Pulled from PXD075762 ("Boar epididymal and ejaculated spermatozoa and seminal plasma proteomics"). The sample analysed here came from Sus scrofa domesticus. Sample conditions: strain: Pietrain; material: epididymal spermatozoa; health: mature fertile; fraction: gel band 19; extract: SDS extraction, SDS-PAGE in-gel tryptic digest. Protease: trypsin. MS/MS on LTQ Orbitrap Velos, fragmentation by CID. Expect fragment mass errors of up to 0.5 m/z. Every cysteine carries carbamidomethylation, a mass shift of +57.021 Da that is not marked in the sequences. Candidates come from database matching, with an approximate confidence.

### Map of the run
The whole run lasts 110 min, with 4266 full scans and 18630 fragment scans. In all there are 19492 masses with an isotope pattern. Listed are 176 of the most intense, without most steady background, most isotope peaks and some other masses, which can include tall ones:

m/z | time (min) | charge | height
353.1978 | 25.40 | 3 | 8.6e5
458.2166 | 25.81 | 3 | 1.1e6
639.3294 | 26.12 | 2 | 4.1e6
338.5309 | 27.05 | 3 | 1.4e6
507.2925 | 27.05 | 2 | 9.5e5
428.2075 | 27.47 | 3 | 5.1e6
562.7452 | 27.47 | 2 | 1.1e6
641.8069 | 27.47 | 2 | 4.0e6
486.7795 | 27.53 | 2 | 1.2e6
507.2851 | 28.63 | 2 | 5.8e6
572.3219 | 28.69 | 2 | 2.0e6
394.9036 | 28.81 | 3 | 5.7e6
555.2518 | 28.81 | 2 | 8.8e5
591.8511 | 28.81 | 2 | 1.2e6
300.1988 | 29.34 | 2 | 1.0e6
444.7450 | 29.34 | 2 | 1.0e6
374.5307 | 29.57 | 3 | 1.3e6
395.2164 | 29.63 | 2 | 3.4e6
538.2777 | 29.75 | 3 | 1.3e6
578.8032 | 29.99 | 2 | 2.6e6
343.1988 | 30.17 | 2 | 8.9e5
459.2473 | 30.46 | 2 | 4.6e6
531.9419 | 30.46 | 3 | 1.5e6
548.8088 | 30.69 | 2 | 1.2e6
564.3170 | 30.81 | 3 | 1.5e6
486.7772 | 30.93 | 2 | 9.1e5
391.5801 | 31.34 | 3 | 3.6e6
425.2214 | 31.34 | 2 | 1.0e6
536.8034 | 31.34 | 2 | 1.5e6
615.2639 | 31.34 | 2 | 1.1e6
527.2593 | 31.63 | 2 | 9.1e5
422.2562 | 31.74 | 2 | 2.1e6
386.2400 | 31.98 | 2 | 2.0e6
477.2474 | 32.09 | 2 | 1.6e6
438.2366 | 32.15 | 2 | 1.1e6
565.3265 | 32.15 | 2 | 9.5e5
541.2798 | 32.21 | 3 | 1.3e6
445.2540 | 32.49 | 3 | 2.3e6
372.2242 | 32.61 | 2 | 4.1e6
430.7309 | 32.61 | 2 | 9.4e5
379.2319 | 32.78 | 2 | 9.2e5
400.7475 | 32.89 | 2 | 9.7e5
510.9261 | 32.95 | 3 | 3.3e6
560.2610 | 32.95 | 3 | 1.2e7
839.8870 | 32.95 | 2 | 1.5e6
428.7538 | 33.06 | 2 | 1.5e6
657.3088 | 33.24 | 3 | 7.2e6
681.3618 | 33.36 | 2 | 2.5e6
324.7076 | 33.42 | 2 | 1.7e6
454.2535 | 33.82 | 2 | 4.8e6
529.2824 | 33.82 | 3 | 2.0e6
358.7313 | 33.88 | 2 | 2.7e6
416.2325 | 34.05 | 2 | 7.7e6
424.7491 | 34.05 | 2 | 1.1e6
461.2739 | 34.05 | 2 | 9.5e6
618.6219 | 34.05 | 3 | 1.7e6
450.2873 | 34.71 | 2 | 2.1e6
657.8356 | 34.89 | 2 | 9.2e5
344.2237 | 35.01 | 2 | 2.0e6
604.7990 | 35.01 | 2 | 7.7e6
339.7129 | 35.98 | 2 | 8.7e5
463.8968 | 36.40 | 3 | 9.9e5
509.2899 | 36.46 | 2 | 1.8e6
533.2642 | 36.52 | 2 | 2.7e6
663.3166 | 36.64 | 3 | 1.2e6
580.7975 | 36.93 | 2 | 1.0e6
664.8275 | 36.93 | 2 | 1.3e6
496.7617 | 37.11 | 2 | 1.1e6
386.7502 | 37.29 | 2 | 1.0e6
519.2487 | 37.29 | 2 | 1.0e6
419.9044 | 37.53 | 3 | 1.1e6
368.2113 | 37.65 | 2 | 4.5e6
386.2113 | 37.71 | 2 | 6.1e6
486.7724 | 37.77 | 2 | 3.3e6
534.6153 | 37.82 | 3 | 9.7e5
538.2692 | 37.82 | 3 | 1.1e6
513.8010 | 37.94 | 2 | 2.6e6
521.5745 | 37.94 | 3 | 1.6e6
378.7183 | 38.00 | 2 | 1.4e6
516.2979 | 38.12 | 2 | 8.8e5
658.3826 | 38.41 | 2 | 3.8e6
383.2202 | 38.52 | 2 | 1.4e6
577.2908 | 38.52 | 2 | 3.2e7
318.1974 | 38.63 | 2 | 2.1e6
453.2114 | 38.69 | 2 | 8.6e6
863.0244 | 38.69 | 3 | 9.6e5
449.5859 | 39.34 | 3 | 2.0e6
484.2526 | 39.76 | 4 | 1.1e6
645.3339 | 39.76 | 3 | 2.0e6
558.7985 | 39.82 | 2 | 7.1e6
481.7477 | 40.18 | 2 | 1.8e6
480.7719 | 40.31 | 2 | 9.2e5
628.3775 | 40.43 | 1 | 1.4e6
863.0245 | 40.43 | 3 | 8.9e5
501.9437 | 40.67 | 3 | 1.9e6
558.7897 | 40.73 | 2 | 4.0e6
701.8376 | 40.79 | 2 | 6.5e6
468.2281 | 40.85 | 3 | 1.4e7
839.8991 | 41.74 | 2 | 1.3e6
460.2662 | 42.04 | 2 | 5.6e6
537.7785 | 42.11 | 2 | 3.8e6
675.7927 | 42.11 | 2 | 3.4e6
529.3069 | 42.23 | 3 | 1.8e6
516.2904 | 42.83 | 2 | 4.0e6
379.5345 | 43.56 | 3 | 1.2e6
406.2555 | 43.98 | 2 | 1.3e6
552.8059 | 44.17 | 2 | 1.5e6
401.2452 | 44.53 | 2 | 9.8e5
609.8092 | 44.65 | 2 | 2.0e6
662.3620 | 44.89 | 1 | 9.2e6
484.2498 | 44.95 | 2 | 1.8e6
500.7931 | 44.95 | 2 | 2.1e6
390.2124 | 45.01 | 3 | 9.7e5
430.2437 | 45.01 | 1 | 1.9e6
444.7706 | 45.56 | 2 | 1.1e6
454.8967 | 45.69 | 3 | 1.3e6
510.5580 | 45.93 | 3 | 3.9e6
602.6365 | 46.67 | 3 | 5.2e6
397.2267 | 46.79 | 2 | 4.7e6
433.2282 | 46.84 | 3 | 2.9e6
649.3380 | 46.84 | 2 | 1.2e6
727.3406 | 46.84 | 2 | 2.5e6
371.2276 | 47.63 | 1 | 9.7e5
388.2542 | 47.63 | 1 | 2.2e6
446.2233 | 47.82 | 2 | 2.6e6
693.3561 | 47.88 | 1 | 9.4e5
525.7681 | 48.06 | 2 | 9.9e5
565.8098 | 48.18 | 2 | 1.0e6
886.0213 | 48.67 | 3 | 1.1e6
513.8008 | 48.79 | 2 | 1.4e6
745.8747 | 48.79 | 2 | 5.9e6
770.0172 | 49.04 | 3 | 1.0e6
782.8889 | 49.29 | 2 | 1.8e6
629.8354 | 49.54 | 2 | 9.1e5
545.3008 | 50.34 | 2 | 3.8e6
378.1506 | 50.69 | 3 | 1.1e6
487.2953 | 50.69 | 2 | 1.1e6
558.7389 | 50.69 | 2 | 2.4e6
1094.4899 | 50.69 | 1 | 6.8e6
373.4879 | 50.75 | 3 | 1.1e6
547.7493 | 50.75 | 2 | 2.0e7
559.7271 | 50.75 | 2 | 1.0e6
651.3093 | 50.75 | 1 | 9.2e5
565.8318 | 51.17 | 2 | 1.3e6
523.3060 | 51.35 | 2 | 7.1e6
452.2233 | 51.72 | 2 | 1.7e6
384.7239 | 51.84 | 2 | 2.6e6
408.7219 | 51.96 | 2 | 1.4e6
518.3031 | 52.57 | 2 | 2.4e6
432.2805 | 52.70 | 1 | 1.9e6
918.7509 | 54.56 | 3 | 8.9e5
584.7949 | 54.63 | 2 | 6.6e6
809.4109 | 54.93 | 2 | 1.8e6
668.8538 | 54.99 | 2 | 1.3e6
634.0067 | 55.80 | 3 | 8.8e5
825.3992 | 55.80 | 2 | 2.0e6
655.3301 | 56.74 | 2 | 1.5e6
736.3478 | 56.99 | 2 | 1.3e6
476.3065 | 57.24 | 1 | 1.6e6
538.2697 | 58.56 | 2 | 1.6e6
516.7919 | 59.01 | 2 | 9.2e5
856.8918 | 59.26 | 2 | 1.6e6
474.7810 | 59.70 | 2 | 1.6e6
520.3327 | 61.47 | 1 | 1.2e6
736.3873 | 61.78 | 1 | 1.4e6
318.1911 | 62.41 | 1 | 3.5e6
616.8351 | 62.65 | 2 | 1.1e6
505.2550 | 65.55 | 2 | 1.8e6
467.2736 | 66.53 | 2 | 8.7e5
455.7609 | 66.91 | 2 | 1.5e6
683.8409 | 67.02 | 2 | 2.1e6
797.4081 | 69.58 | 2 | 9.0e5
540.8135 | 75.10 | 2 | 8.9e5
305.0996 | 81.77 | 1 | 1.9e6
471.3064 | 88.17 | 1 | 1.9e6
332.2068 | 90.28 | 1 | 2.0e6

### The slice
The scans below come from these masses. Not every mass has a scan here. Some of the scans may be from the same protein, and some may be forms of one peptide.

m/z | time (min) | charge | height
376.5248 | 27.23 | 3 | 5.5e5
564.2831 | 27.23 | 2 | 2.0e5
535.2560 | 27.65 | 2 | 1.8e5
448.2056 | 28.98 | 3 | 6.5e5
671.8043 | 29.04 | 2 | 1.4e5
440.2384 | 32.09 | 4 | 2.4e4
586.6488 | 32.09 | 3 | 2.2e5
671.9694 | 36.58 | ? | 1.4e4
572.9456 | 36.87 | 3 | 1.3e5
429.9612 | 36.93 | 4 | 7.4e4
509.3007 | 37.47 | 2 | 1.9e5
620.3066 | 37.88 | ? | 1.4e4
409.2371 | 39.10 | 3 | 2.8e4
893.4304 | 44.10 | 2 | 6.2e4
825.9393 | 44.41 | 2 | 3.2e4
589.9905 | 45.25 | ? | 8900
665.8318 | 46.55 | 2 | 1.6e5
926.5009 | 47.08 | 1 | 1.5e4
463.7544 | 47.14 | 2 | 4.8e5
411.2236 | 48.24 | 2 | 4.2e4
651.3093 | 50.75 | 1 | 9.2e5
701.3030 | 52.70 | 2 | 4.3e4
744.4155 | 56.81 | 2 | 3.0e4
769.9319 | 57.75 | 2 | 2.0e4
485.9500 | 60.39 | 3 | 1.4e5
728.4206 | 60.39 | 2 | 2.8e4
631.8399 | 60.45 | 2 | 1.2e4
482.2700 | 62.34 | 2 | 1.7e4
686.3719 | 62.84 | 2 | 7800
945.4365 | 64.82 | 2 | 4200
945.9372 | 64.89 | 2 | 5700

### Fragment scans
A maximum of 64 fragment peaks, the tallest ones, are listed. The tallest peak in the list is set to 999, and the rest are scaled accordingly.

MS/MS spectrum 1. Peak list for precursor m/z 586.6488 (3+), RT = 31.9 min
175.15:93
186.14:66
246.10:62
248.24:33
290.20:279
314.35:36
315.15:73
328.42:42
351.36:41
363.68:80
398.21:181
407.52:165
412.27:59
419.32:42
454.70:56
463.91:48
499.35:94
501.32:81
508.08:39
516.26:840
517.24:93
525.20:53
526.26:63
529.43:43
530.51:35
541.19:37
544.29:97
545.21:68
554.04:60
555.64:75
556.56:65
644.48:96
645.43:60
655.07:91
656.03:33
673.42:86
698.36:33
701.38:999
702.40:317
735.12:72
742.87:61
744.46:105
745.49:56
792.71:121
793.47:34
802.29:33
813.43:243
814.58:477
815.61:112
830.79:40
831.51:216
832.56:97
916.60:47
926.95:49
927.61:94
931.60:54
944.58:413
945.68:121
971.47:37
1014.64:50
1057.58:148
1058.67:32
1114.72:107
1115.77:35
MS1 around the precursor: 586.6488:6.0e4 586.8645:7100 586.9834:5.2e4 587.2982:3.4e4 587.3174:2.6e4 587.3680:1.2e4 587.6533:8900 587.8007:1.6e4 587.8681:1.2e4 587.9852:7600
Interpretation: RLCAATASILGKPEDR
Estimated probability: 0.99
Fragment annotation: 175.15 -> y1; 290.20 -> y2; 419.32 -> y3; 516.26 -> y4; 644.48 -> y5; 701.38 -> y6; 351.36 -> y6²⁺; 814.58 -> y7; 927.61 -> y8; 1014.64 -> y9; 508.08 -> y9²⁺; 501.32 -> b4; 673.42 -> b6; 744.46 -> b7; 831.51 -> b8; 944.58 -> b9; 1057.58 -> b10; 529.43 -> b10²⁺; 1114.72 -> b11; 735.12 -> b14²⁺; 412.27 -> b3-H2O; 813.43 -> b8-H2O; 407.52 -> b8-H2O²⁺; 544.29 -> a5; 792.71 -> b15²⁺ or y15-H2O²⁺; 517.24 -> y4+i; 702.40 -> y6+i; 745.49 -> b7+i; 815.61 -> y7+i; 832.56 -> b8+i; 945.68 -> b9+i; 1058.67 -> b10+i; 1115.77 -> b11+i

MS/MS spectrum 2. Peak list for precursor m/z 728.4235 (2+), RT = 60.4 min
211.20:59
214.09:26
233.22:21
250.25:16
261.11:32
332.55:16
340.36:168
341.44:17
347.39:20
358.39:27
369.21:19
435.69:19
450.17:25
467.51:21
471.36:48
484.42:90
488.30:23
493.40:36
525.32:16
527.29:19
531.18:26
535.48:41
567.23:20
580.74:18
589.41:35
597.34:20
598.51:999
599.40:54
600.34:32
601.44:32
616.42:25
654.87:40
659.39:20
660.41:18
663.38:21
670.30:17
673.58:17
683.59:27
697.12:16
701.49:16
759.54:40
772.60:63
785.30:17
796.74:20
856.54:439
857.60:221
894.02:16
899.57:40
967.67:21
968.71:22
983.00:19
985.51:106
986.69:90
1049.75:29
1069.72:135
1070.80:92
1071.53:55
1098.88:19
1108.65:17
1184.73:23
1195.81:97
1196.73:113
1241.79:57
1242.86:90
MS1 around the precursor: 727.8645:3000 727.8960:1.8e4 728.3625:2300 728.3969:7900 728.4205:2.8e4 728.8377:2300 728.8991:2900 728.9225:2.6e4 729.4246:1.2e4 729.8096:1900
Interpretation: FLPLEPWQIGKK
Estimated probability: 0.99
Fragment annotation: 759.54 -> y6; 856.54 -> y7; 985.51 -> y8; 493.40 -> y8²⁺; 1195.81 -> y10; 598.51 -> y10²⁺; 261.11 -> b2; 358.39 -> b3; 471.36 -> b4; 600.34 -> b5; 967.67 -> y8-H2O; 484.42 -> y8-H2O²⁺; 589.41 -> y10-H2O²⁺; 340.36 -> b3-H2O; 233.22 -> a2; 857.60 -> y7+i

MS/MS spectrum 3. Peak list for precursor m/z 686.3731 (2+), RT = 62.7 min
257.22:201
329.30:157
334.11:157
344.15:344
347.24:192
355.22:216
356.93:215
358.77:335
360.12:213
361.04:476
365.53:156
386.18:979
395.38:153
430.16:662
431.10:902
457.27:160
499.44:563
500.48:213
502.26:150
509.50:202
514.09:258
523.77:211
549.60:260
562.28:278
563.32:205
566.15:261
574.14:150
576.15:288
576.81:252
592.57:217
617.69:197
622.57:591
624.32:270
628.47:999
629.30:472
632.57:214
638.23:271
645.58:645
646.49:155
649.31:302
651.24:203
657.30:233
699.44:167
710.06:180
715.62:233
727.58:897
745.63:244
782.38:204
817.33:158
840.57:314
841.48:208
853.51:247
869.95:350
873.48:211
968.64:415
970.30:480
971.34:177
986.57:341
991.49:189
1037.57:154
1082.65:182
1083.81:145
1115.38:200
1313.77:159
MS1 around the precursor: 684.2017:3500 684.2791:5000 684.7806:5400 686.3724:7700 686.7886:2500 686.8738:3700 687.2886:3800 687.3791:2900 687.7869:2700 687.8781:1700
Interpretation: NAAFQLVELGPGR
Estimated probability: 0.99
Fragment annotation: 329.30 -> y3; 386.18 -> y4; 499.44 -> y5; 628.47 -> y6; 727.58 -> y7; 840.57 -> y8; 968.64 -> y9; 257.22 -> b3; 645.58 -> b6; 873.48 -> b8; 986.57 -> b9; 500.48 -> y5+i; 629.30 -> y6+i; 646.49 -> b6+i; 841.48 -> y8+i

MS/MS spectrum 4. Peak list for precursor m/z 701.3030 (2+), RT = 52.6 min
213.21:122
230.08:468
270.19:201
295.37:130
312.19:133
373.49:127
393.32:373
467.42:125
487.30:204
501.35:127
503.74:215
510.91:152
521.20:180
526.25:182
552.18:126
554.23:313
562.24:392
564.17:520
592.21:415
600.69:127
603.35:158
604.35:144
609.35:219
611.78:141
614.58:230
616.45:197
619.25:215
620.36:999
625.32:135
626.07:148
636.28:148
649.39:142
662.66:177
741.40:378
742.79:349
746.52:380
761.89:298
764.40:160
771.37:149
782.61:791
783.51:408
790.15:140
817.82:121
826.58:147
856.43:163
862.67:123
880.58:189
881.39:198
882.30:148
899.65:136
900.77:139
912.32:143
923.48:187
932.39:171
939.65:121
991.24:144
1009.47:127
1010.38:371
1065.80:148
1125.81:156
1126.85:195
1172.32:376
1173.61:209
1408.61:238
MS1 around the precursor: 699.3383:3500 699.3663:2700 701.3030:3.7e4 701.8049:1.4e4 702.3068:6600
Interpretation: ICDTEYVQYPN
Estimated probability: 0.99
Fragment annotation: 230.08 -> y2; 393.32 -> y3; 521.20 -> y4; 620.36 -> y5; 912.32 -> y7; 619.25 -> b5; 881.39 -> b7; 1009.47 -> b8; 1172.32 -> b9; 213.21 -> y2-NH3; 603.35 -> y5-NH3; 764.40 -> b6-H2O

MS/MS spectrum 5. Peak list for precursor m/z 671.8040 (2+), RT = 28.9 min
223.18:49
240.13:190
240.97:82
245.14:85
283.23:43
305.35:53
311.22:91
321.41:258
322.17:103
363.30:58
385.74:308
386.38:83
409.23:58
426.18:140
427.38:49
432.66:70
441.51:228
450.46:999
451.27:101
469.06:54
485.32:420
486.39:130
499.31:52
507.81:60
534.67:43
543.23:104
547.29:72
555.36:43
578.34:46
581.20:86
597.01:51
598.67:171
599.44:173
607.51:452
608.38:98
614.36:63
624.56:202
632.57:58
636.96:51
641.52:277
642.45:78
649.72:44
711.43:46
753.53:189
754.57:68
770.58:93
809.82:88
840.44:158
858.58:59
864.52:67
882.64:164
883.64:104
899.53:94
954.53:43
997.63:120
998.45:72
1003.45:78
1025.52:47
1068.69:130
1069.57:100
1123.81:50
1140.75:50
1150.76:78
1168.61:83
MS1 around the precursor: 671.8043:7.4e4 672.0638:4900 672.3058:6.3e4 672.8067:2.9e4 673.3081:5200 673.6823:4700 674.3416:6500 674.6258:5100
Interpretation: EQADEERYFR
Estimated probability: 0.99
Fragment annotation: 485.32 -> y3; 641.52 -> y4; 770.58 -> y5; 385.74 -> y5²⁺; 899.53 -> y6; 450.46 -> y6²⁺; 507.81 -> y7²⁺; 543.23 -> y8²⁺; 607.51 -> y9²⁺; 858.58 -> b7; 1168.61 -> b9; 305.35 -> y2-NH3; 753.53 -> y5-NH3; 441.51 -> y6-H2O²⁺; 240.13 -> b2-H2O; 311.22 -> b3-H2O; 426.18 -> b4-H2O; 555.36 -> b5-H2O; 840.44 -> b7-H2O; 1003.45 -> b8-H2O; 486.39 -> y3+i; 642.45 -> y4+i; 754.57 -> y5-NH3+i

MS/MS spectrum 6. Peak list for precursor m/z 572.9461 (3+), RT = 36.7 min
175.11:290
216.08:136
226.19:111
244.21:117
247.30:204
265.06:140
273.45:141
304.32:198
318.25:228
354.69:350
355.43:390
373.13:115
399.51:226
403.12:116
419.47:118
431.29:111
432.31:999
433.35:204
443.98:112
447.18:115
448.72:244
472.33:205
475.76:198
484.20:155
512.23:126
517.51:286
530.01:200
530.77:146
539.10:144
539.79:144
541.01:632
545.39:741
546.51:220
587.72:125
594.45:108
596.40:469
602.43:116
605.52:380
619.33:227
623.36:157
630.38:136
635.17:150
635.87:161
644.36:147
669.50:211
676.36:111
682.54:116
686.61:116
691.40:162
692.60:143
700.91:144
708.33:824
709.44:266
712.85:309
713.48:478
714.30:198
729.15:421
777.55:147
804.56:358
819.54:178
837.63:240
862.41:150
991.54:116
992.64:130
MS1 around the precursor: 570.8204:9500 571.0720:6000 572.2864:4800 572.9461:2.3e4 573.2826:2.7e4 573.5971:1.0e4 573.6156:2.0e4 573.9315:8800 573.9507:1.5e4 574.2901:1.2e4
Interpretation: EYSKEGWEYLKER
Estimated probability: 0.99
Fragment annotation: 175.11 -> y1; 304.32 -> y2; 432.31 -> y3; 545.39 -> y4; 273.45 -> y4²⁺; 708.33 -> y5; 354.69 -> y5²⁺; 837.63 -> y6; 419.47 -> y6²⁺; 512.23 -> y7²⁺; 541.01 -> y8²⁺; 605.52 -> y9²⁺; 669.50 -> y10²⁺; 712.85 -> y11²⁺; 691.40 -> y5-NH3; 619.33 -> b5-H2O; 265.06 -> a2; 433.35 -> y3+i; 546.51 -> y4+i; 709.44 -> y5+i

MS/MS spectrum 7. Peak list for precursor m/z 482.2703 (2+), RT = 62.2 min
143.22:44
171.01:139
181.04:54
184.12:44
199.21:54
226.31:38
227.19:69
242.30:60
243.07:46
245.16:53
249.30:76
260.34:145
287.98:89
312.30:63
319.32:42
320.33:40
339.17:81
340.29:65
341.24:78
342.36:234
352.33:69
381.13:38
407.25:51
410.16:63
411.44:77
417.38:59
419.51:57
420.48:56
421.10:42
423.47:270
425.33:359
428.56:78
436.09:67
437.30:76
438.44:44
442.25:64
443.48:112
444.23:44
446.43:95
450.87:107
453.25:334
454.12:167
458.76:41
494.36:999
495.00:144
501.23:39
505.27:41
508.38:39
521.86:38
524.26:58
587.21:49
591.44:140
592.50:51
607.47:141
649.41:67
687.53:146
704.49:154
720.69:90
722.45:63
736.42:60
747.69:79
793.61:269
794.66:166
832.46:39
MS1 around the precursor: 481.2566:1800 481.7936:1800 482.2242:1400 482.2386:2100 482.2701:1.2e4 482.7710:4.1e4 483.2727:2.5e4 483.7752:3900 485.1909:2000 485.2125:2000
Interpretation: AVAMLW[Dioxidation]KL
Estimated probability: 0.55
Other candidates: AVAM[Dioxidation]LWKL (0.10); something unlisted (0.35)
Fragment annotation, assuming the first: 260.34 -> y2; 591.44 -> y4; 722.45 -> y5; 793.61 -> y6; 704.49 -> b6; 832.46 -> b7; 143.22 -> a2; 592.50 -> y4+i; 794.66 -> y6+i

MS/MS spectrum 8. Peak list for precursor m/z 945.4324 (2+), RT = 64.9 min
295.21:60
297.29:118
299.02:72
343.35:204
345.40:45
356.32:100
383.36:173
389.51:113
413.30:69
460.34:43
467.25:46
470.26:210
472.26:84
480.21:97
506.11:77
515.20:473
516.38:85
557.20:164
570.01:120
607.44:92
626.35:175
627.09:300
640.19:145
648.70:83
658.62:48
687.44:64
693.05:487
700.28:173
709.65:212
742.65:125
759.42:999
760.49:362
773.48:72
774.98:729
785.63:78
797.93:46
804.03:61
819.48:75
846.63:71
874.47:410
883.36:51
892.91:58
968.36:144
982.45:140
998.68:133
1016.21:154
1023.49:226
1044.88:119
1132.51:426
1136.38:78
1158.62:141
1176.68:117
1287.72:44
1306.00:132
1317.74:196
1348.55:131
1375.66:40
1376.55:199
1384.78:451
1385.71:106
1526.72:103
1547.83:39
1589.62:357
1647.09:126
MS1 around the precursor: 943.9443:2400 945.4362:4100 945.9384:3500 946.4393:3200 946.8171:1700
Interpretation: DQVYPENGLDPFPGEGR
Estimated probability: 0.99
Fragment annotation: 515.20 -> y5; 759.42 -> y7; 874.47 -> y8; 1158.62 -> y11; 1287.72 -> y12; 1384.78 -> y13; 693.05 -> y13²⁺; 1547.83 -> y14; 343.35 -> b3; 506.11 -> b4; 846.63 -> b7; 1375.66 -> b12; 998.68 -> b9-H2O; 516.38 -> y5+i; 760.49 -> y7+i; 1385.71 -> y13+i

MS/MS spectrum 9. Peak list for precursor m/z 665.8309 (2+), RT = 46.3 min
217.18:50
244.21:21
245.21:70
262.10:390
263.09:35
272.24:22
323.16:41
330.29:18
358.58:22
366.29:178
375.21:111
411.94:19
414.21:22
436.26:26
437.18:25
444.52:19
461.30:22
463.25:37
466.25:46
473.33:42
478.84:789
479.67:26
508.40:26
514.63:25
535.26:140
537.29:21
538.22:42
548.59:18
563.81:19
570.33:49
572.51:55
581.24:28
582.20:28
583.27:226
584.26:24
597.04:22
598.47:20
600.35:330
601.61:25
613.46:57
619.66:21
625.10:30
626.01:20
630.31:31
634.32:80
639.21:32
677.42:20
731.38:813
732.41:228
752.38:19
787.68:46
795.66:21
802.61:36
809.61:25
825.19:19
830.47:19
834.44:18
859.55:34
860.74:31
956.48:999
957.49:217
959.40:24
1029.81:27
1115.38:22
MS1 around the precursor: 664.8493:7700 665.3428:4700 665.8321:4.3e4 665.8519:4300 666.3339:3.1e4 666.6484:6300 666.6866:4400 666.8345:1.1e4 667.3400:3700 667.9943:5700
Interpretation: FNIPGAPPASM[Oxidation]GR
Estimated probability: 0.99
Fragment annotation: 466.25 -> y4; 537.29 -> y5; 634.32 -> y6; 731.38 -> y7; 366.29 -> y7²⁺; 859.55 -> y9; 956.48 -> y10; 478.84 -> y10²⁺; 535.26 -> y11²⁺; 262.10 -> b2; 375.21 -> b3; 600.35 -> b6; 244.21 -> b2-H2O; 245.21 -> b2-NH3; 583.27 -> b6-NH3; 584.26 -> b6-NH3+i; 732.41 -> y7+i; 957.49 -> y10+i

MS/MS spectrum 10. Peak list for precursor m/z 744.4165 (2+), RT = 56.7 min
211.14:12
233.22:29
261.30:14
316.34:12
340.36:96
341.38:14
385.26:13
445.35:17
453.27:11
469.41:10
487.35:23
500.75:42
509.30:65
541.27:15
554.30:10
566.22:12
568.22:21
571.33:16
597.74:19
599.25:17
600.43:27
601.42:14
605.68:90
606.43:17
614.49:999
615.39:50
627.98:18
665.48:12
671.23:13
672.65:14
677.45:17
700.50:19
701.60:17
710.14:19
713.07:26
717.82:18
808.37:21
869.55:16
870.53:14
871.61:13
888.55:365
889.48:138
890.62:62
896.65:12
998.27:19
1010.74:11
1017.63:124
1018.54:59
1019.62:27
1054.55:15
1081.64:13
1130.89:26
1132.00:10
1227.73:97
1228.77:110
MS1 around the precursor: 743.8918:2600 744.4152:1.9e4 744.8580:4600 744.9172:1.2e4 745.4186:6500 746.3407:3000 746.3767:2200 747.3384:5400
Compared with scan 2, this peptide measures about 31.99 Da heavier. Recurring here: scan 2's b5. Moved by the same mass, divided by the ion's charge: scan 2's y7 to 888.55, y8 to 1017.63, y8²⁺ to 509.30, y10 to 1227.73, y10²⁺ to 614.49.
Interpretation: FLPLEPW[Dioxidation]QIGKK
Estimated probability: 0.80
Other candidates: something unlisted (0.20)
Fragment annotation: 888.55 -> y7; 1017.63 -> y8; 509.30 -> y8²⁺; 1130.89 -> y9; 1227.73 -> y10; 614.49 -> y10²⁺; 600.43 -> b5; 605.68 -> y10-H2O²⁺; 340.36 -> b3-H2O; 233.22 -> a2; 889.48 -> y7+i; 1018.54 -> y8+i; 1132.00 -> y9+i

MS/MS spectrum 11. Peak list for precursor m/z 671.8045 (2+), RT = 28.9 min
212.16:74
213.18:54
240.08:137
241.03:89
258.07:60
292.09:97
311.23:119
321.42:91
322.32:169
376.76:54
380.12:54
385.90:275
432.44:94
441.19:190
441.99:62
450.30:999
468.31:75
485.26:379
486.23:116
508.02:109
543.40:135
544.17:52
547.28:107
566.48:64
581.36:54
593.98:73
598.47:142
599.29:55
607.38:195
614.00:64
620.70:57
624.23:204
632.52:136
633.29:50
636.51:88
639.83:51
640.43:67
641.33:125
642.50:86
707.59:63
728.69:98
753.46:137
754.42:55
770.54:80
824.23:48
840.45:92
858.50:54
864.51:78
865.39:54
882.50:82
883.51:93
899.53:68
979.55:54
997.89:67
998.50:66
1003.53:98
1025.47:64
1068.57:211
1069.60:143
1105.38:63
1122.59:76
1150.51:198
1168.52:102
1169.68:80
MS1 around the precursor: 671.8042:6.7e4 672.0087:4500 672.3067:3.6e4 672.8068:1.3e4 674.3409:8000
The same precursor as scan 5 and at about the same time. Recurring here: that scan's y4, y5, y5²⁺, y6, y6²⁺, y7²⁺, y8²⁺ and y9²⁺.
Interpretation: EQADEERYFR
Estimated probability: 0.99
Fragment annotation: 322.32 -> y2; 485.26 -> y3; 641.33 -> y4; 770.54 -> y5; 385.90 -> y5²⁺; 899.53 -> y6; 450.30 -> y6²⁺; 508.02 -> y7²⁺; 543.40 -> y8²⁺; 607.38 -> y9²⁺; 258.07 -> b2; 858.50 -> b7; 1168.52 -> b9; 468.31 -> y3-NH3; 753.46 -> y5-NH3; 882.50 -> y6-NH3; 1068.57 -> y8-NH3; 598.47 -> y9-H2O²⁺; 240.08 -> b2-H2O; 311.23 -> b3-H2O; 840.45 -> b7-H2O; 1003.53 -> b8-H2O; 1150.51 -> b9-H2O; 486.23 -> y3+i; 754.42 -> y5-NH3+i; 1069.60 -> y8-NH3+i; 1169.68 -> b9+i

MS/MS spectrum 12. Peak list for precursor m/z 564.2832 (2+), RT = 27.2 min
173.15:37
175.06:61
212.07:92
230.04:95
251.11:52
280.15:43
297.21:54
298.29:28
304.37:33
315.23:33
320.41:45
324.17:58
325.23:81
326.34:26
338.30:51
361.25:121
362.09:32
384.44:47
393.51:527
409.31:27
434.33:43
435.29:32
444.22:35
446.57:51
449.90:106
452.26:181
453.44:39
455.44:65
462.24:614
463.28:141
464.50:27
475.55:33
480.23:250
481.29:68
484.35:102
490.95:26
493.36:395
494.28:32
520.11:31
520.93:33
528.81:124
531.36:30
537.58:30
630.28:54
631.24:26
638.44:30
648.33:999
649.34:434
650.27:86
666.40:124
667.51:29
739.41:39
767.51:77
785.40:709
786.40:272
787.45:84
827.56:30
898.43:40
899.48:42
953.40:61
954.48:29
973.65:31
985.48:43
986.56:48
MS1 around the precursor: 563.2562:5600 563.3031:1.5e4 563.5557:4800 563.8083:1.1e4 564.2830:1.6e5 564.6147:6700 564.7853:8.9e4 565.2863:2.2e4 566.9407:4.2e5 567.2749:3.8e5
Interpretation: AASLHWTGER
Estimated probability: 0.99
Fragment annotation: 175.06 -> y1; 361.25 -> y3; 462.24 -> y4; 648.33 -> y5; 785.40 -> y6; 393.51 -> y6²⁺; 898.43 -> y7; 449.90 -> y7²⁺; 985.48 -> y8; 493.36 -> y8²⁺; 528.81 -> y9²⁺; 230.04 -> b3; 480.23 -> b5; 666.40 -> b6; 953.40 -> b9; 444.22 -> y4-H2O; 630.28 -> y5-H2O; 484.35 -> y8-H2O²⁺; 212.07 -> b3-H2O; 325.23 -> b4-H2O; 315.23 -> a4; 452.26 -> a5; 739.41 -> a7; 362.09 -> y3+i; 463.28 -> y4+i; 481.29 -> b5+i; 649.34 -> y5+i; 667.51 -> b6+i; 786.40 -> y6+i; 954.48 -> b9+i

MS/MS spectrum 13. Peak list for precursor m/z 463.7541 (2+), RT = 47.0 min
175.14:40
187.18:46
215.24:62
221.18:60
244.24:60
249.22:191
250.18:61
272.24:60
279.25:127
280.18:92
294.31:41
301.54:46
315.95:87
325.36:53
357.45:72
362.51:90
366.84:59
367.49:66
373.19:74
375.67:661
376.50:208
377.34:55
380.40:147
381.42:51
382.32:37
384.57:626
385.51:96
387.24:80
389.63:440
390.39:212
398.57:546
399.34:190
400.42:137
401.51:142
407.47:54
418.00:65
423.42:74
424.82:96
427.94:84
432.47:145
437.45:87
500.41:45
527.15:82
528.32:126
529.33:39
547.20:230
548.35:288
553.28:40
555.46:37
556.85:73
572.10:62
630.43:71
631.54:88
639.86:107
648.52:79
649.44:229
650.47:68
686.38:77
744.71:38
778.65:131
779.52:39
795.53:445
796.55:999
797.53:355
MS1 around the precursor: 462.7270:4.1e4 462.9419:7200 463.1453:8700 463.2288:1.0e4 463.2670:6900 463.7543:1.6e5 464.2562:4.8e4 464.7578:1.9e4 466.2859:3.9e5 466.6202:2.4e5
Interpretation: KGTIM[Oxidation]TFL
Estimated probability: 0.99
Fragment annotation: 279.25 -> y2; 380.40 -> y3; 527.15 -> y4; 547.20 -> b5; 648.52 -> b6; 795.53 -> b7; 398.57 -> b7²⁺; 630.43 -> b6-H2O; 631.54 -> b6-NH3; 381.42 -> y3+i

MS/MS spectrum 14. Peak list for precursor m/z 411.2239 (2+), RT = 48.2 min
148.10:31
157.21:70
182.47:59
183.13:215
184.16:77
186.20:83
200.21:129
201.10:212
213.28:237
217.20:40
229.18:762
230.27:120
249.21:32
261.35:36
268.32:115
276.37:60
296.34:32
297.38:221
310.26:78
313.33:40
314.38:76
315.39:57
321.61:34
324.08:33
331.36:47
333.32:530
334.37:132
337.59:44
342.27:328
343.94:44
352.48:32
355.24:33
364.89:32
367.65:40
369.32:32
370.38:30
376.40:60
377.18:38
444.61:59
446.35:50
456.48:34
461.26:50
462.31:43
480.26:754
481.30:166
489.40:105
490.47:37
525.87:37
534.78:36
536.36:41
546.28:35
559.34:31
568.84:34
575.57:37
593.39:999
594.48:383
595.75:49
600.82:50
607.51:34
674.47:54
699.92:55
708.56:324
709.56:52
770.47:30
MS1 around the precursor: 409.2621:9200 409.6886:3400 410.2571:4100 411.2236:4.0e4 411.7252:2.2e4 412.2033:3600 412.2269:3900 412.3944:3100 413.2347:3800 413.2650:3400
Interpretation: DLIFEGK
Estimated probability: 0.80
Other candidates: something unlisted (0.20)
Fragment annotation: 333.32 -> y3; 480.26 -> y4; 593.39 -> y5; 297.38 -> y5²⁺; 229.18 -> b2; 342.27 -> b3; 489.40 -> b4; 186.20 -> y2-H2O; 201.10 -> a2; 481.30 -> y4+i; 490.47 -> b4+i; 594.48 -> y5+i

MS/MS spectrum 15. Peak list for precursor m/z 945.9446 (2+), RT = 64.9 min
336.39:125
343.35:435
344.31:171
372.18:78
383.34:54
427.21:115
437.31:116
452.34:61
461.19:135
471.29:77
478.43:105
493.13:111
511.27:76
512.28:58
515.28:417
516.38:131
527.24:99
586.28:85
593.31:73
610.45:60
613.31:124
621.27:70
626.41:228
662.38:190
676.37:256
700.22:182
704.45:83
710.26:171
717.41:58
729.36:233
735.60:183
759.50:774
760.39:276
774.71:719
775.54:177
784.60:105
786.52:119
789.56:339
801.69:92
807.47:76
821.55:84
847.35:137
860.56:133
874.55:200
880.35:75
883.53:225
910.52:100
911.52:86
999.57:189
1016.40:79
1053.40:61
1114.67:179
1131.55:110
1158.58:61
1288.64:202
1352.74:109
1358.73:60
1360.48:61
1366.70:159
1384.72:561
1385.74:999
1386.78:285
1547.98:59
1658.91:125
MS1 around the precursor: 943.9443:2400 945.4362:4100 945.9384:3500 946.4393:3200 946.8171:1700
Interpretation: DQVYPENGLDPFPGEGR selected as M+1
Estimated probability: 0.90
Fragment annotation: 515.28 -> y5; 662.38 -> y6; 759.50 -> y7; 874.55 -> y8; 1158.58 -> y11; 1384.72 -> y13; 1547.98 -> y14; 774.71 -> y14²⁺; 343.35 -> b3; 1016.40 -> b9; 1131.55 -> b10; 1658.91 -> b15; 1366.70 -> y13-H2O; 586.28 -> b5-NH3; 999.57 -> b9-NH3; 1114.67 -> b10-NH3; 1358.73 -> b12-NH3; 478.43 -> a4; 704.45 -> a6; 516.38 -> y5+i; 760.39 -> y7+i

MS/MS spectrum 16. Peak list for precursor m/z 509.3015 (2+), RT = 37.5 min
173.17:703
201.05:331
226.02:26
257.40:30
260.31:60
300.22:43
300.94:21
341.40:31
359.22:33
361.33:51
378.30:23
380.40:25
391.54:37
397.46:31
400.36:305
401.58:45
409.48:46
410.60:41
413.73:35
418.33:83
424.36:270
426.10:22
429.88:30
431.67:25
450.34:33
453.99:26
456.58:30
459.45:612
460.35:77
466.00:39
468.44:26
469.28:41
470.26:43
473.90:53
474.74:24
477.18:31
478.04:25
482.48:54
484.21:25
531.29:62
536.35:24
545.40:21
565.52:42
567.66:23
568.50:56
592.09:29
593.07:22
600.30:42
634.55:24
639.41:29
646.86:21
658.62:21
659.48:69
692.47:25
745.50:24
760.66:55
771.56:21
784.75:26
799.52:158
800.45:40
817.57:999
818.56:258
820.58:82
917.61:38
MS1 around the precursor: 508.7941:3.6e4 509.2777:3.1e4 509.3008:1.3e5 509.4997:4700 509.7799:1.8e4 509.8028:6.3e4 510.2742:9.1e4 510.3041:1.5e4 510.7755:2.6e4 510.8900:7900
Interpretation: SIGTQIGTLK
Estimated probability: 0.99
Fragment annotation: 260.31 -> y2; 361.33 -> y3; 418.33 -> y4; 659.48 -> y6; 817.57 -> y8; 201.05 -> b2; 359.22 -> b4; 600.30 -> b6; 799.52 -> y8-H2O; 469.28 -> b5-H2O; 470.26 -> b5-NH3; 639.41 -> b7-H2O; 173.17 -> a2; 400.36 -> y4-H2O or y8-H2O²⁺; 818.56 -> y8+i

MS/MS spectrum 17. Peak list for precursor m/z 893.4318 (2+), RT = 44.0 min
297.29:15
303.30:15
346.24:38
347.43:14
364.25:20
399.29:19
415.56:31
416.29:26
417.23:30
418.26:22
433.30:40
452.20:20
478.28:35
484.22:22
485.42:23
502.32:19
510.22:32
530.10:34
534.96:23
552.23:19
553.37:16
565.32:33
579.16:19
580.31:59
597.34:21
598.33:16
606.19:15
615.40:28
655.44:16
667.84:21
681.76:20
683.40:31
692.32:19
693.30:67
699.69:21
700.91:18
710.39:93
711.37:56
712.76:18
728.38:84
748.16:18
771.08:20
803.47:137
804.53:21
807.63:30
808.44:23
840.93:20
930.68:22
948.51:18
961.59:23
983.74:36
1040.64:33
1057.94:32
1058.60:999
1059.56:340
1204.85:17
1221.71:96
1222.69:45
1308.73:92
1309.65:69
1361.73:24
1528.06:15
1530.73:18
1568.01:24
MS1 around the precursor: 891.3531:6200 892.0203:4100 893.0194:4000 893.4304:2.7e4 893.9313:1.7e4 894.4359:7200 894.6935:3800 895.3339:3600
Interpretation: ISNYSYPASPESTELK
Estimated probability: 0.90
Fragment annotation: 803.47 -> y7; 961.59 -> y9; 1058.60 -> y10; 1221.71 -> y11; 1308.73 -> y12; 478.28 -> b4; 565.32 -> b5; 728.38 -> b6; 1040.64 -> y10-H2O; 710.39 -> b6-H2O; 804.53 -> y7+i; 1059.56 -> y10+i; 1222.69 -> y11+i; 1309.65 -> y12+i

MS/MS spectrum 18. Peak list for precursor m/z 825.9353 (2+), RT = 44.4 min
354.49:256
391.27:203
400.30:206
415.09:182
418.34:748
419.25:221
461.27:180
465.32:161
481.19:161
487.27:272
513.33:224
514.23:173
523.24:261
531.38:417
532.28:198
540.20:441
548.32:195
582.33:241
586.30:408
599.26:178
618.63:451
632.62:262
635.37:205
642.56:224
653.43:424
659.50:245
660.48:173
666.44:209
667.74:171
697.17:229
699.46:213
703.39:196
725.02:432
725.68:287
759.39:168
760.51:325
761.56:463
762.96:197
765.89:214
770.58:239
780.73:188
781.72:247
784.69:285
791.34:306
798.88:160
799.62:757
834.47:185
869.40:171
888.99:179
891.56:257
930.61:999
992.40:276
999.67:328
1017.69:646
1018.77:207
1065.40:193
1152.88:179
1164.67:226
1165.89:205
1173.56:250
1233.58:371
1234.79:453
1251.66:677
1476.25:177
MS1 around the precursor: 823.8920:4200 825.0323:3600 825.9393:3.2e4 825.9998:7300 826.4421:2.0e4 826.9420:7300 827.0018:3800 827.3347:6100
Relative to scan 16, this peptide measures about 633.27 Da heavier. Shared peaks include that scan's y4 and y6. Shifted by that mass: scan 16's b2 to 834.47 (b8 here), b4 to 992.40 (b10 here), b6 to 1233.58 (b12 here).
Interpretation: LASQSM[Oxidation]SIGTQIGTLK
Estimated probability: 0.90
Fragment annotation: 418.34 -> y4; 531.38 -> y5; 659.50 -> y6; 760.51 -> y7; 930.61 -> y9; 1017.69 -> y10; 1164.67 -> y11; 1251.66 -> y12; 400.30 -> b4; 487.27 -> b5; 834.47 -> b8; 891.56 -> b9; 992.40 -> b10; 1233.58 -> b12; 513.33 -> y5-H2O; 703.39 -> b7-H2O; 419.25 -> y4+i; 532.28 -> y5+i; 1018.77 -> y10+i

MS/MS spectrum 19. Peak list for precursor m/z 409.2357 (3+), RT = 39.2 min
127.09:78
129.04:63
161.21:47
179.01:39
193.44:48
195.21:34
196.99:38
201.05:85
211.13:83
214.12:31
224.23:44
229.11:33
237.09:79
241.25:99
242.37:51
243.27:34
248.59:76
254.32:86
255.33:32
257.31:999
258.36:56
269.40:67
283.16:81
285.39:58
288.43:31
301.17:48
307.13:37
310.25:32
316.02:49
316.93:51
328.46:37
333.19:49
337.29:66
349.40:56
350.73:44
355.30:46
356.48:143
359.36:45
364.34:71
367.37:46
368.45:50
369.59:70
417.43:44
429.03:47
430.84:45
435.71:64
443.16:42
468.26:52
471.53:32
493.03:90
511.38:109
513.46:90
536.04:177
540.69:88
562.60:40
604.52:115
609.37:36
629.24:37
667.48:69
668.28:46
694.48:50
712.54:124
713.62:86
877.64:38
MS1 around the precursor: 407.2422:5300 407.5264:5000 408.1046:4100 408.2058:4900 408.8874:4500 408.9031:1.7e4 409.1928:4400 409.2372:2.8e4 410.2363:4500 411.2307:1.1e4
Interpretation: QQQEKARLPK
Estimated probability: 0.30
Other candidates: something unlisted (0.70)
Fragment annotation: 513.46 -> y4; 712.54 -> y6; 257.31 -> b2; 540.69 -> b9²⁺ or y9-H2O²⁺

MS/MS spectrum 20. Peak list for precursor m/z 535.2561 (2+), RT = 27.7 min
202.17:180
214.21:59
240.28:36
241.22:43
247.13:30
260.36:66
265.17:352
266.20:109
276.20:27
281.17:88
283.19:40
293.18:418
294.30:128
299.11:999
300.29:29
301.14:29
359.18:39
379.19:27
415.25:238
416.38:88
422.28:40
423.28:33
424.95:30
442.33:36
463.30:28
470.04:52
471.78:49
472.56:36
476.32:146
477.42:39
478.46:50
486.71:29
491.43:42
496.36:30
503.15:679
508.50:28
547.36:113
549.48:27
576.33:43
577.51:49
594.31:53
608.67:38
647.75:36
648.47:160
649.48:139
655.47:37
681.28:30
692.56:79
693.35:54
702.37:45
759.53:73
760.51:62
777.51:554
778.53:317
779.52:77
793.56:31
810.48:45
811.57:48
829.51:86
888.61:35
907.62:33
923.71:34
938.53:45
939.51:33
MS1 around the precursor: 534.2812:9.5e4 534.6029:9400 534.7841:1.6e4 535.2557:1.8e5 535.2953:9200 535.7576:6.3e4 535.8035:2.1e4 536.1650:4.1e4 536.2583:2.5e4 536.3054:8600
Interpretation: YEETASEKL
Estimated probability: 0.99
Fragment annotation: 260.36 -> y2; 476.32 -> y4; 547.36 -> y5; 648.47 -> y6; 777.51 -> y7; 293.18 -> b2; 422.28 -> b3; 594.31 -> b5; 681.28 -> b6; 810.48 -> b7; 938.53 -> b8; 759.53 -> y7-H2O; 576.33 -> b5-H2O; 265.17 -> a2; 477.42 -> y4+i; 778.53 -> y7+i; 939.51 -> b8+i

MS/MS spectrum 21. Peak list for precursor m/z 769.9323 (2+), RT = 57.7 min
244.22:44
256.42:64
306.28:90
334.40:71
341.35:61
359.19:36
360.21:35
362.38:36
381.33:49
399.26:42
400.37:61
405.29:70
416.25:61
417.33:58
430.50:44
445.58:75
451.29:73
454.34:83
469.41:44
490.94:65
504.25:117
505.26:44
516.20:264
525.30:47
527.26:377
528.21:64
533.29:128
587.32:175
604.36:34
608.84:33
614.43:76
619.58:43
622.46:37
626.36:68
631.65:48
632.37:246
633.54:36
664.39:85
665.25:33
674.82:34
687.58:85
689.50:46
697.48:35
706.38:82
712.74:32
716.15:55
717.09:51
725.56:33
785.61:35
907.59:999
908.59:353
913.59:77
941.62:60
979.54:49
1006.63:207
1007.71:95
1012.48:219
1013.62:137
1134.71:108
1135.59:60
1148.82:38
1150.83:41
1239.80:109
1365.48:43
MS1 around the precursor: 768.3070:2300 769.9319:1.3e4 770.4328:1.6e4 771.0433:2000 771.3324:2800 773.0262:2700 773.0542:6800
Interpretation: YAAVQVPIAVPADPK
Estimated probability: 0.99
Fragment annotation: 244.22 -> y2; 359.19 -> y3; 527.26 -> y5; 626.36 -> y6; 697.48 -> y7; 907.59 -> y9; 454.34 -> y9²⁺; 1006.63 -> y10; 504.25 -> y10²⁺; 1134.71 -> y11; 306.28 -> b3; 405.29 -> b4; 533.29 -> b5; 632.37 -> b6; 913.59 -> b9; 1012.48 -> b10; 516.20 -> b5-NH3; 614.43 -> b6-H2O; 604.36 -> a6; 528.21 -> y5+i; 633.54 -> b6+i; 908.59 -> y9+i; 1007.71 -> y10+i; 1013.62 -> b10+i; 1135.59 -> y11+i

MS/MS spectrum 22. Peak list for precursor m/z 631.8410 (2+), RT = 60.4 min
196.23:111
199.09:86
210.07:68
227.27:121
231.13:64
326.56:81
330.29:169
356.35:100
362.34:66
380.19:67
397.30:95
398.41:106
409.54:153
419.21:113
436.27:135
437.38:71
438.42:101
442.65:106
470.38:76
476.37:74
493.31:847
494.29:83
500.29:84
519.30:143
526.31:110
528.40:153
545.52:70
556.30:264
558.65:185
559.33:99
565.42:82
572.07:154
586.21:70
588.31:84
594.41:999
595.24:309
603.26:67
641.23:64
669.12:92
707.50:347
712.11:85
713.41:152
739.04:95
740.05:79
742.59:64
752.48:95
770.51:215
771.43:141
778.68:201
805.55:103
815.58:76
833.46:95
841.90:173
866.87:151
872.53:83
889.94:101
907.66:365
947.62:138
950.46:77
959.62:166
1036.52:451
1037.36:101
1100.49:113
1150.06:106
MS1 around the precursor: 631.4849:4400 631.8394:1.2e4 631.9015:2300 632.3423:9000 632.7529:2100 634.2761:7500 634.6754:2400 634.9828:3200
Interpretation: LLEEALTGFNR
Estimated probability: 0.99
Fragment annotation: 436.27 -> y3; 493.31 -> y4; 594.41 -> y5; 707.50 -> y6; 907.66 -> y8; 1036.52 -> y9; 227.27 -> b2; 356.35 -> b3; 556.30 -> b5; 770.51 -> b7; 476.37 -> y4-NH3; 752.48 -> b7-H2O; 528.40 -> a5; 742.59 -> a7; 494.29 -> y4+i; 595.24 -> y5+i; 1037.36 -> y9+i

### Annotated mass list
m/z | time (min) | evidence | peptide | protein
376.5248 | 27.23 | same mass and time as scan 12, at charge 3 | AASLHWTGER | SDHD
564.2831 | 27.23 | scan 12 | AASLHWTGER | SDHD
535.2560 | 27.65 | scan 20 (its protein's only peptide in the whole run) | YEETASEKL | Disintegrin and metalloproteinase domain-containing protein 20-like (A0A4X1U3R0) (rests on one peptide)
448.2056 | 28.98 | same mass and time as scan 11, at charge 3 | EQADEERYFR | ATP5IF1
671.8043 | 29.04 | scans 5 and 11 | EQADEERYFR | ATP5IF1
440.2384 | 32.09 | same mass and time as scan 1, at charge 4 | RLCAATASILGKPEDR | DDT
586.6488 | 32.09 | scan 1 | RLCAATASILGKPEDR | DDT
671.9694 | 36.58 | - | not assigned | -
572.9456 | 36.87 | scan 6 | EYSKEGWEYLKER | MICOS13
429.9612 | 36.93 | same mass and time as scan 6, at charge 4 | EYSKEGWEYLKER | MICOS13
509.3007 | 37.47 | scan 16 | SIGTQIGTLK | ACRBP
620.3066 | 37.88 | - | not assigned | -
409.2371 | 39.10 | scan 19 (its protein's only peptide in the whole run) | QQQEKARLPK (only a guess) | STK10, if the peptide is right (rests on one peptide)
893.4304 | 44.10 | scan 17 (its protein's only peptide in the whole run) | ISNYSYPASPESTELK | ATPase 8 (rests on one peptide)
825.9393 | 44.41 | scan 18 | LASQSM[Oxidation]SIGTQIGTLK | ACRBP
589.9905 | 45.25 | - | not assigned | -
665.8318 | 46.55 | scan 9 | FNIPGAPPASM[Oxidation]GR | GDI2
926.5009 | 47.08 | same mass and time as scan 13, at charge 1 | KGTIM[Oxidation]TFL | DDT
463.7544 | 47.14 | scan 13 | KGTIM[Oxidation]TFL | DDT
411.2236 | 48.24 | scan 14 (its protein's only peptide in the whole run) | DLIFEGK (uncertain) | LVRN, if the peptide is right (rests on one peptide)
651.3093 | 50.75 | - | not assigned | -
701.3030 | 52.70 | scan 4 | ICDTEYVQYPN | ACRBP
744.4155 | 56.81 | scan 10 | FLPLEPW[Dioxidation]QIGKK (uncertain) | DDT, if the peptide is right
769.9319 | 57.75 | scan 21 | YAAVQVPIAVPADPK | CABYR
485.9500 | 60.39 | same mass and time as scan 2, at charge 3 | FLPLEPWQIGKK | DDT
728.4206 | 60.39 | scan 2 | FLPLEPWQIGKK | DDT
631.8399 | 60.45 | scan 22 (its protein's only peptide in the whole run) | LLEEALTGFNR | SPEF2 (rests on one peptide)
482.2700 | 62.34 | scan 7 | AVAMLW[Dioxidation]KL (uncertain) | SDHD, if the peptide is right
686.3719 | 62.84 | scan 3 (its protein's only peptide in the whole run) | NAAFQLVELGPGR | Protein arginine methyltransferase NDUFAF7 (A0A481DL46) (rests on one peptide)
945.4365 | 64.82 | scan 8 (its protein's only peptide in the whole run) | DQVYPENGLDPFPGEGR | UBX domain-containing protein 11 (A0A4X1VPI8) (rests on one peptide)
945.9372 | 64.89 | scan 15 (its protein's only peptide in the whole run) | DQVYPENGLDPFPGEGR selected as M+1 | UBX domain-containing protein 11 (A0A4X1VPI8) (rests on one peptide)

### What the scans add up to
- Scans 1, 2 and 13: 3 peptides of D-dopachrome decarboxylase (DDT, A0A8W4FG18). These scans cover residues 22-37 and 100-118 of its 118 residues. Scan 10 may belong here too.
- Scans 4, 16 and 18: 3 peptides of Acrosin-binding protein (ACRBP, Q29016). These scans cover residues 405-420 and 472-482 of its 539 residues.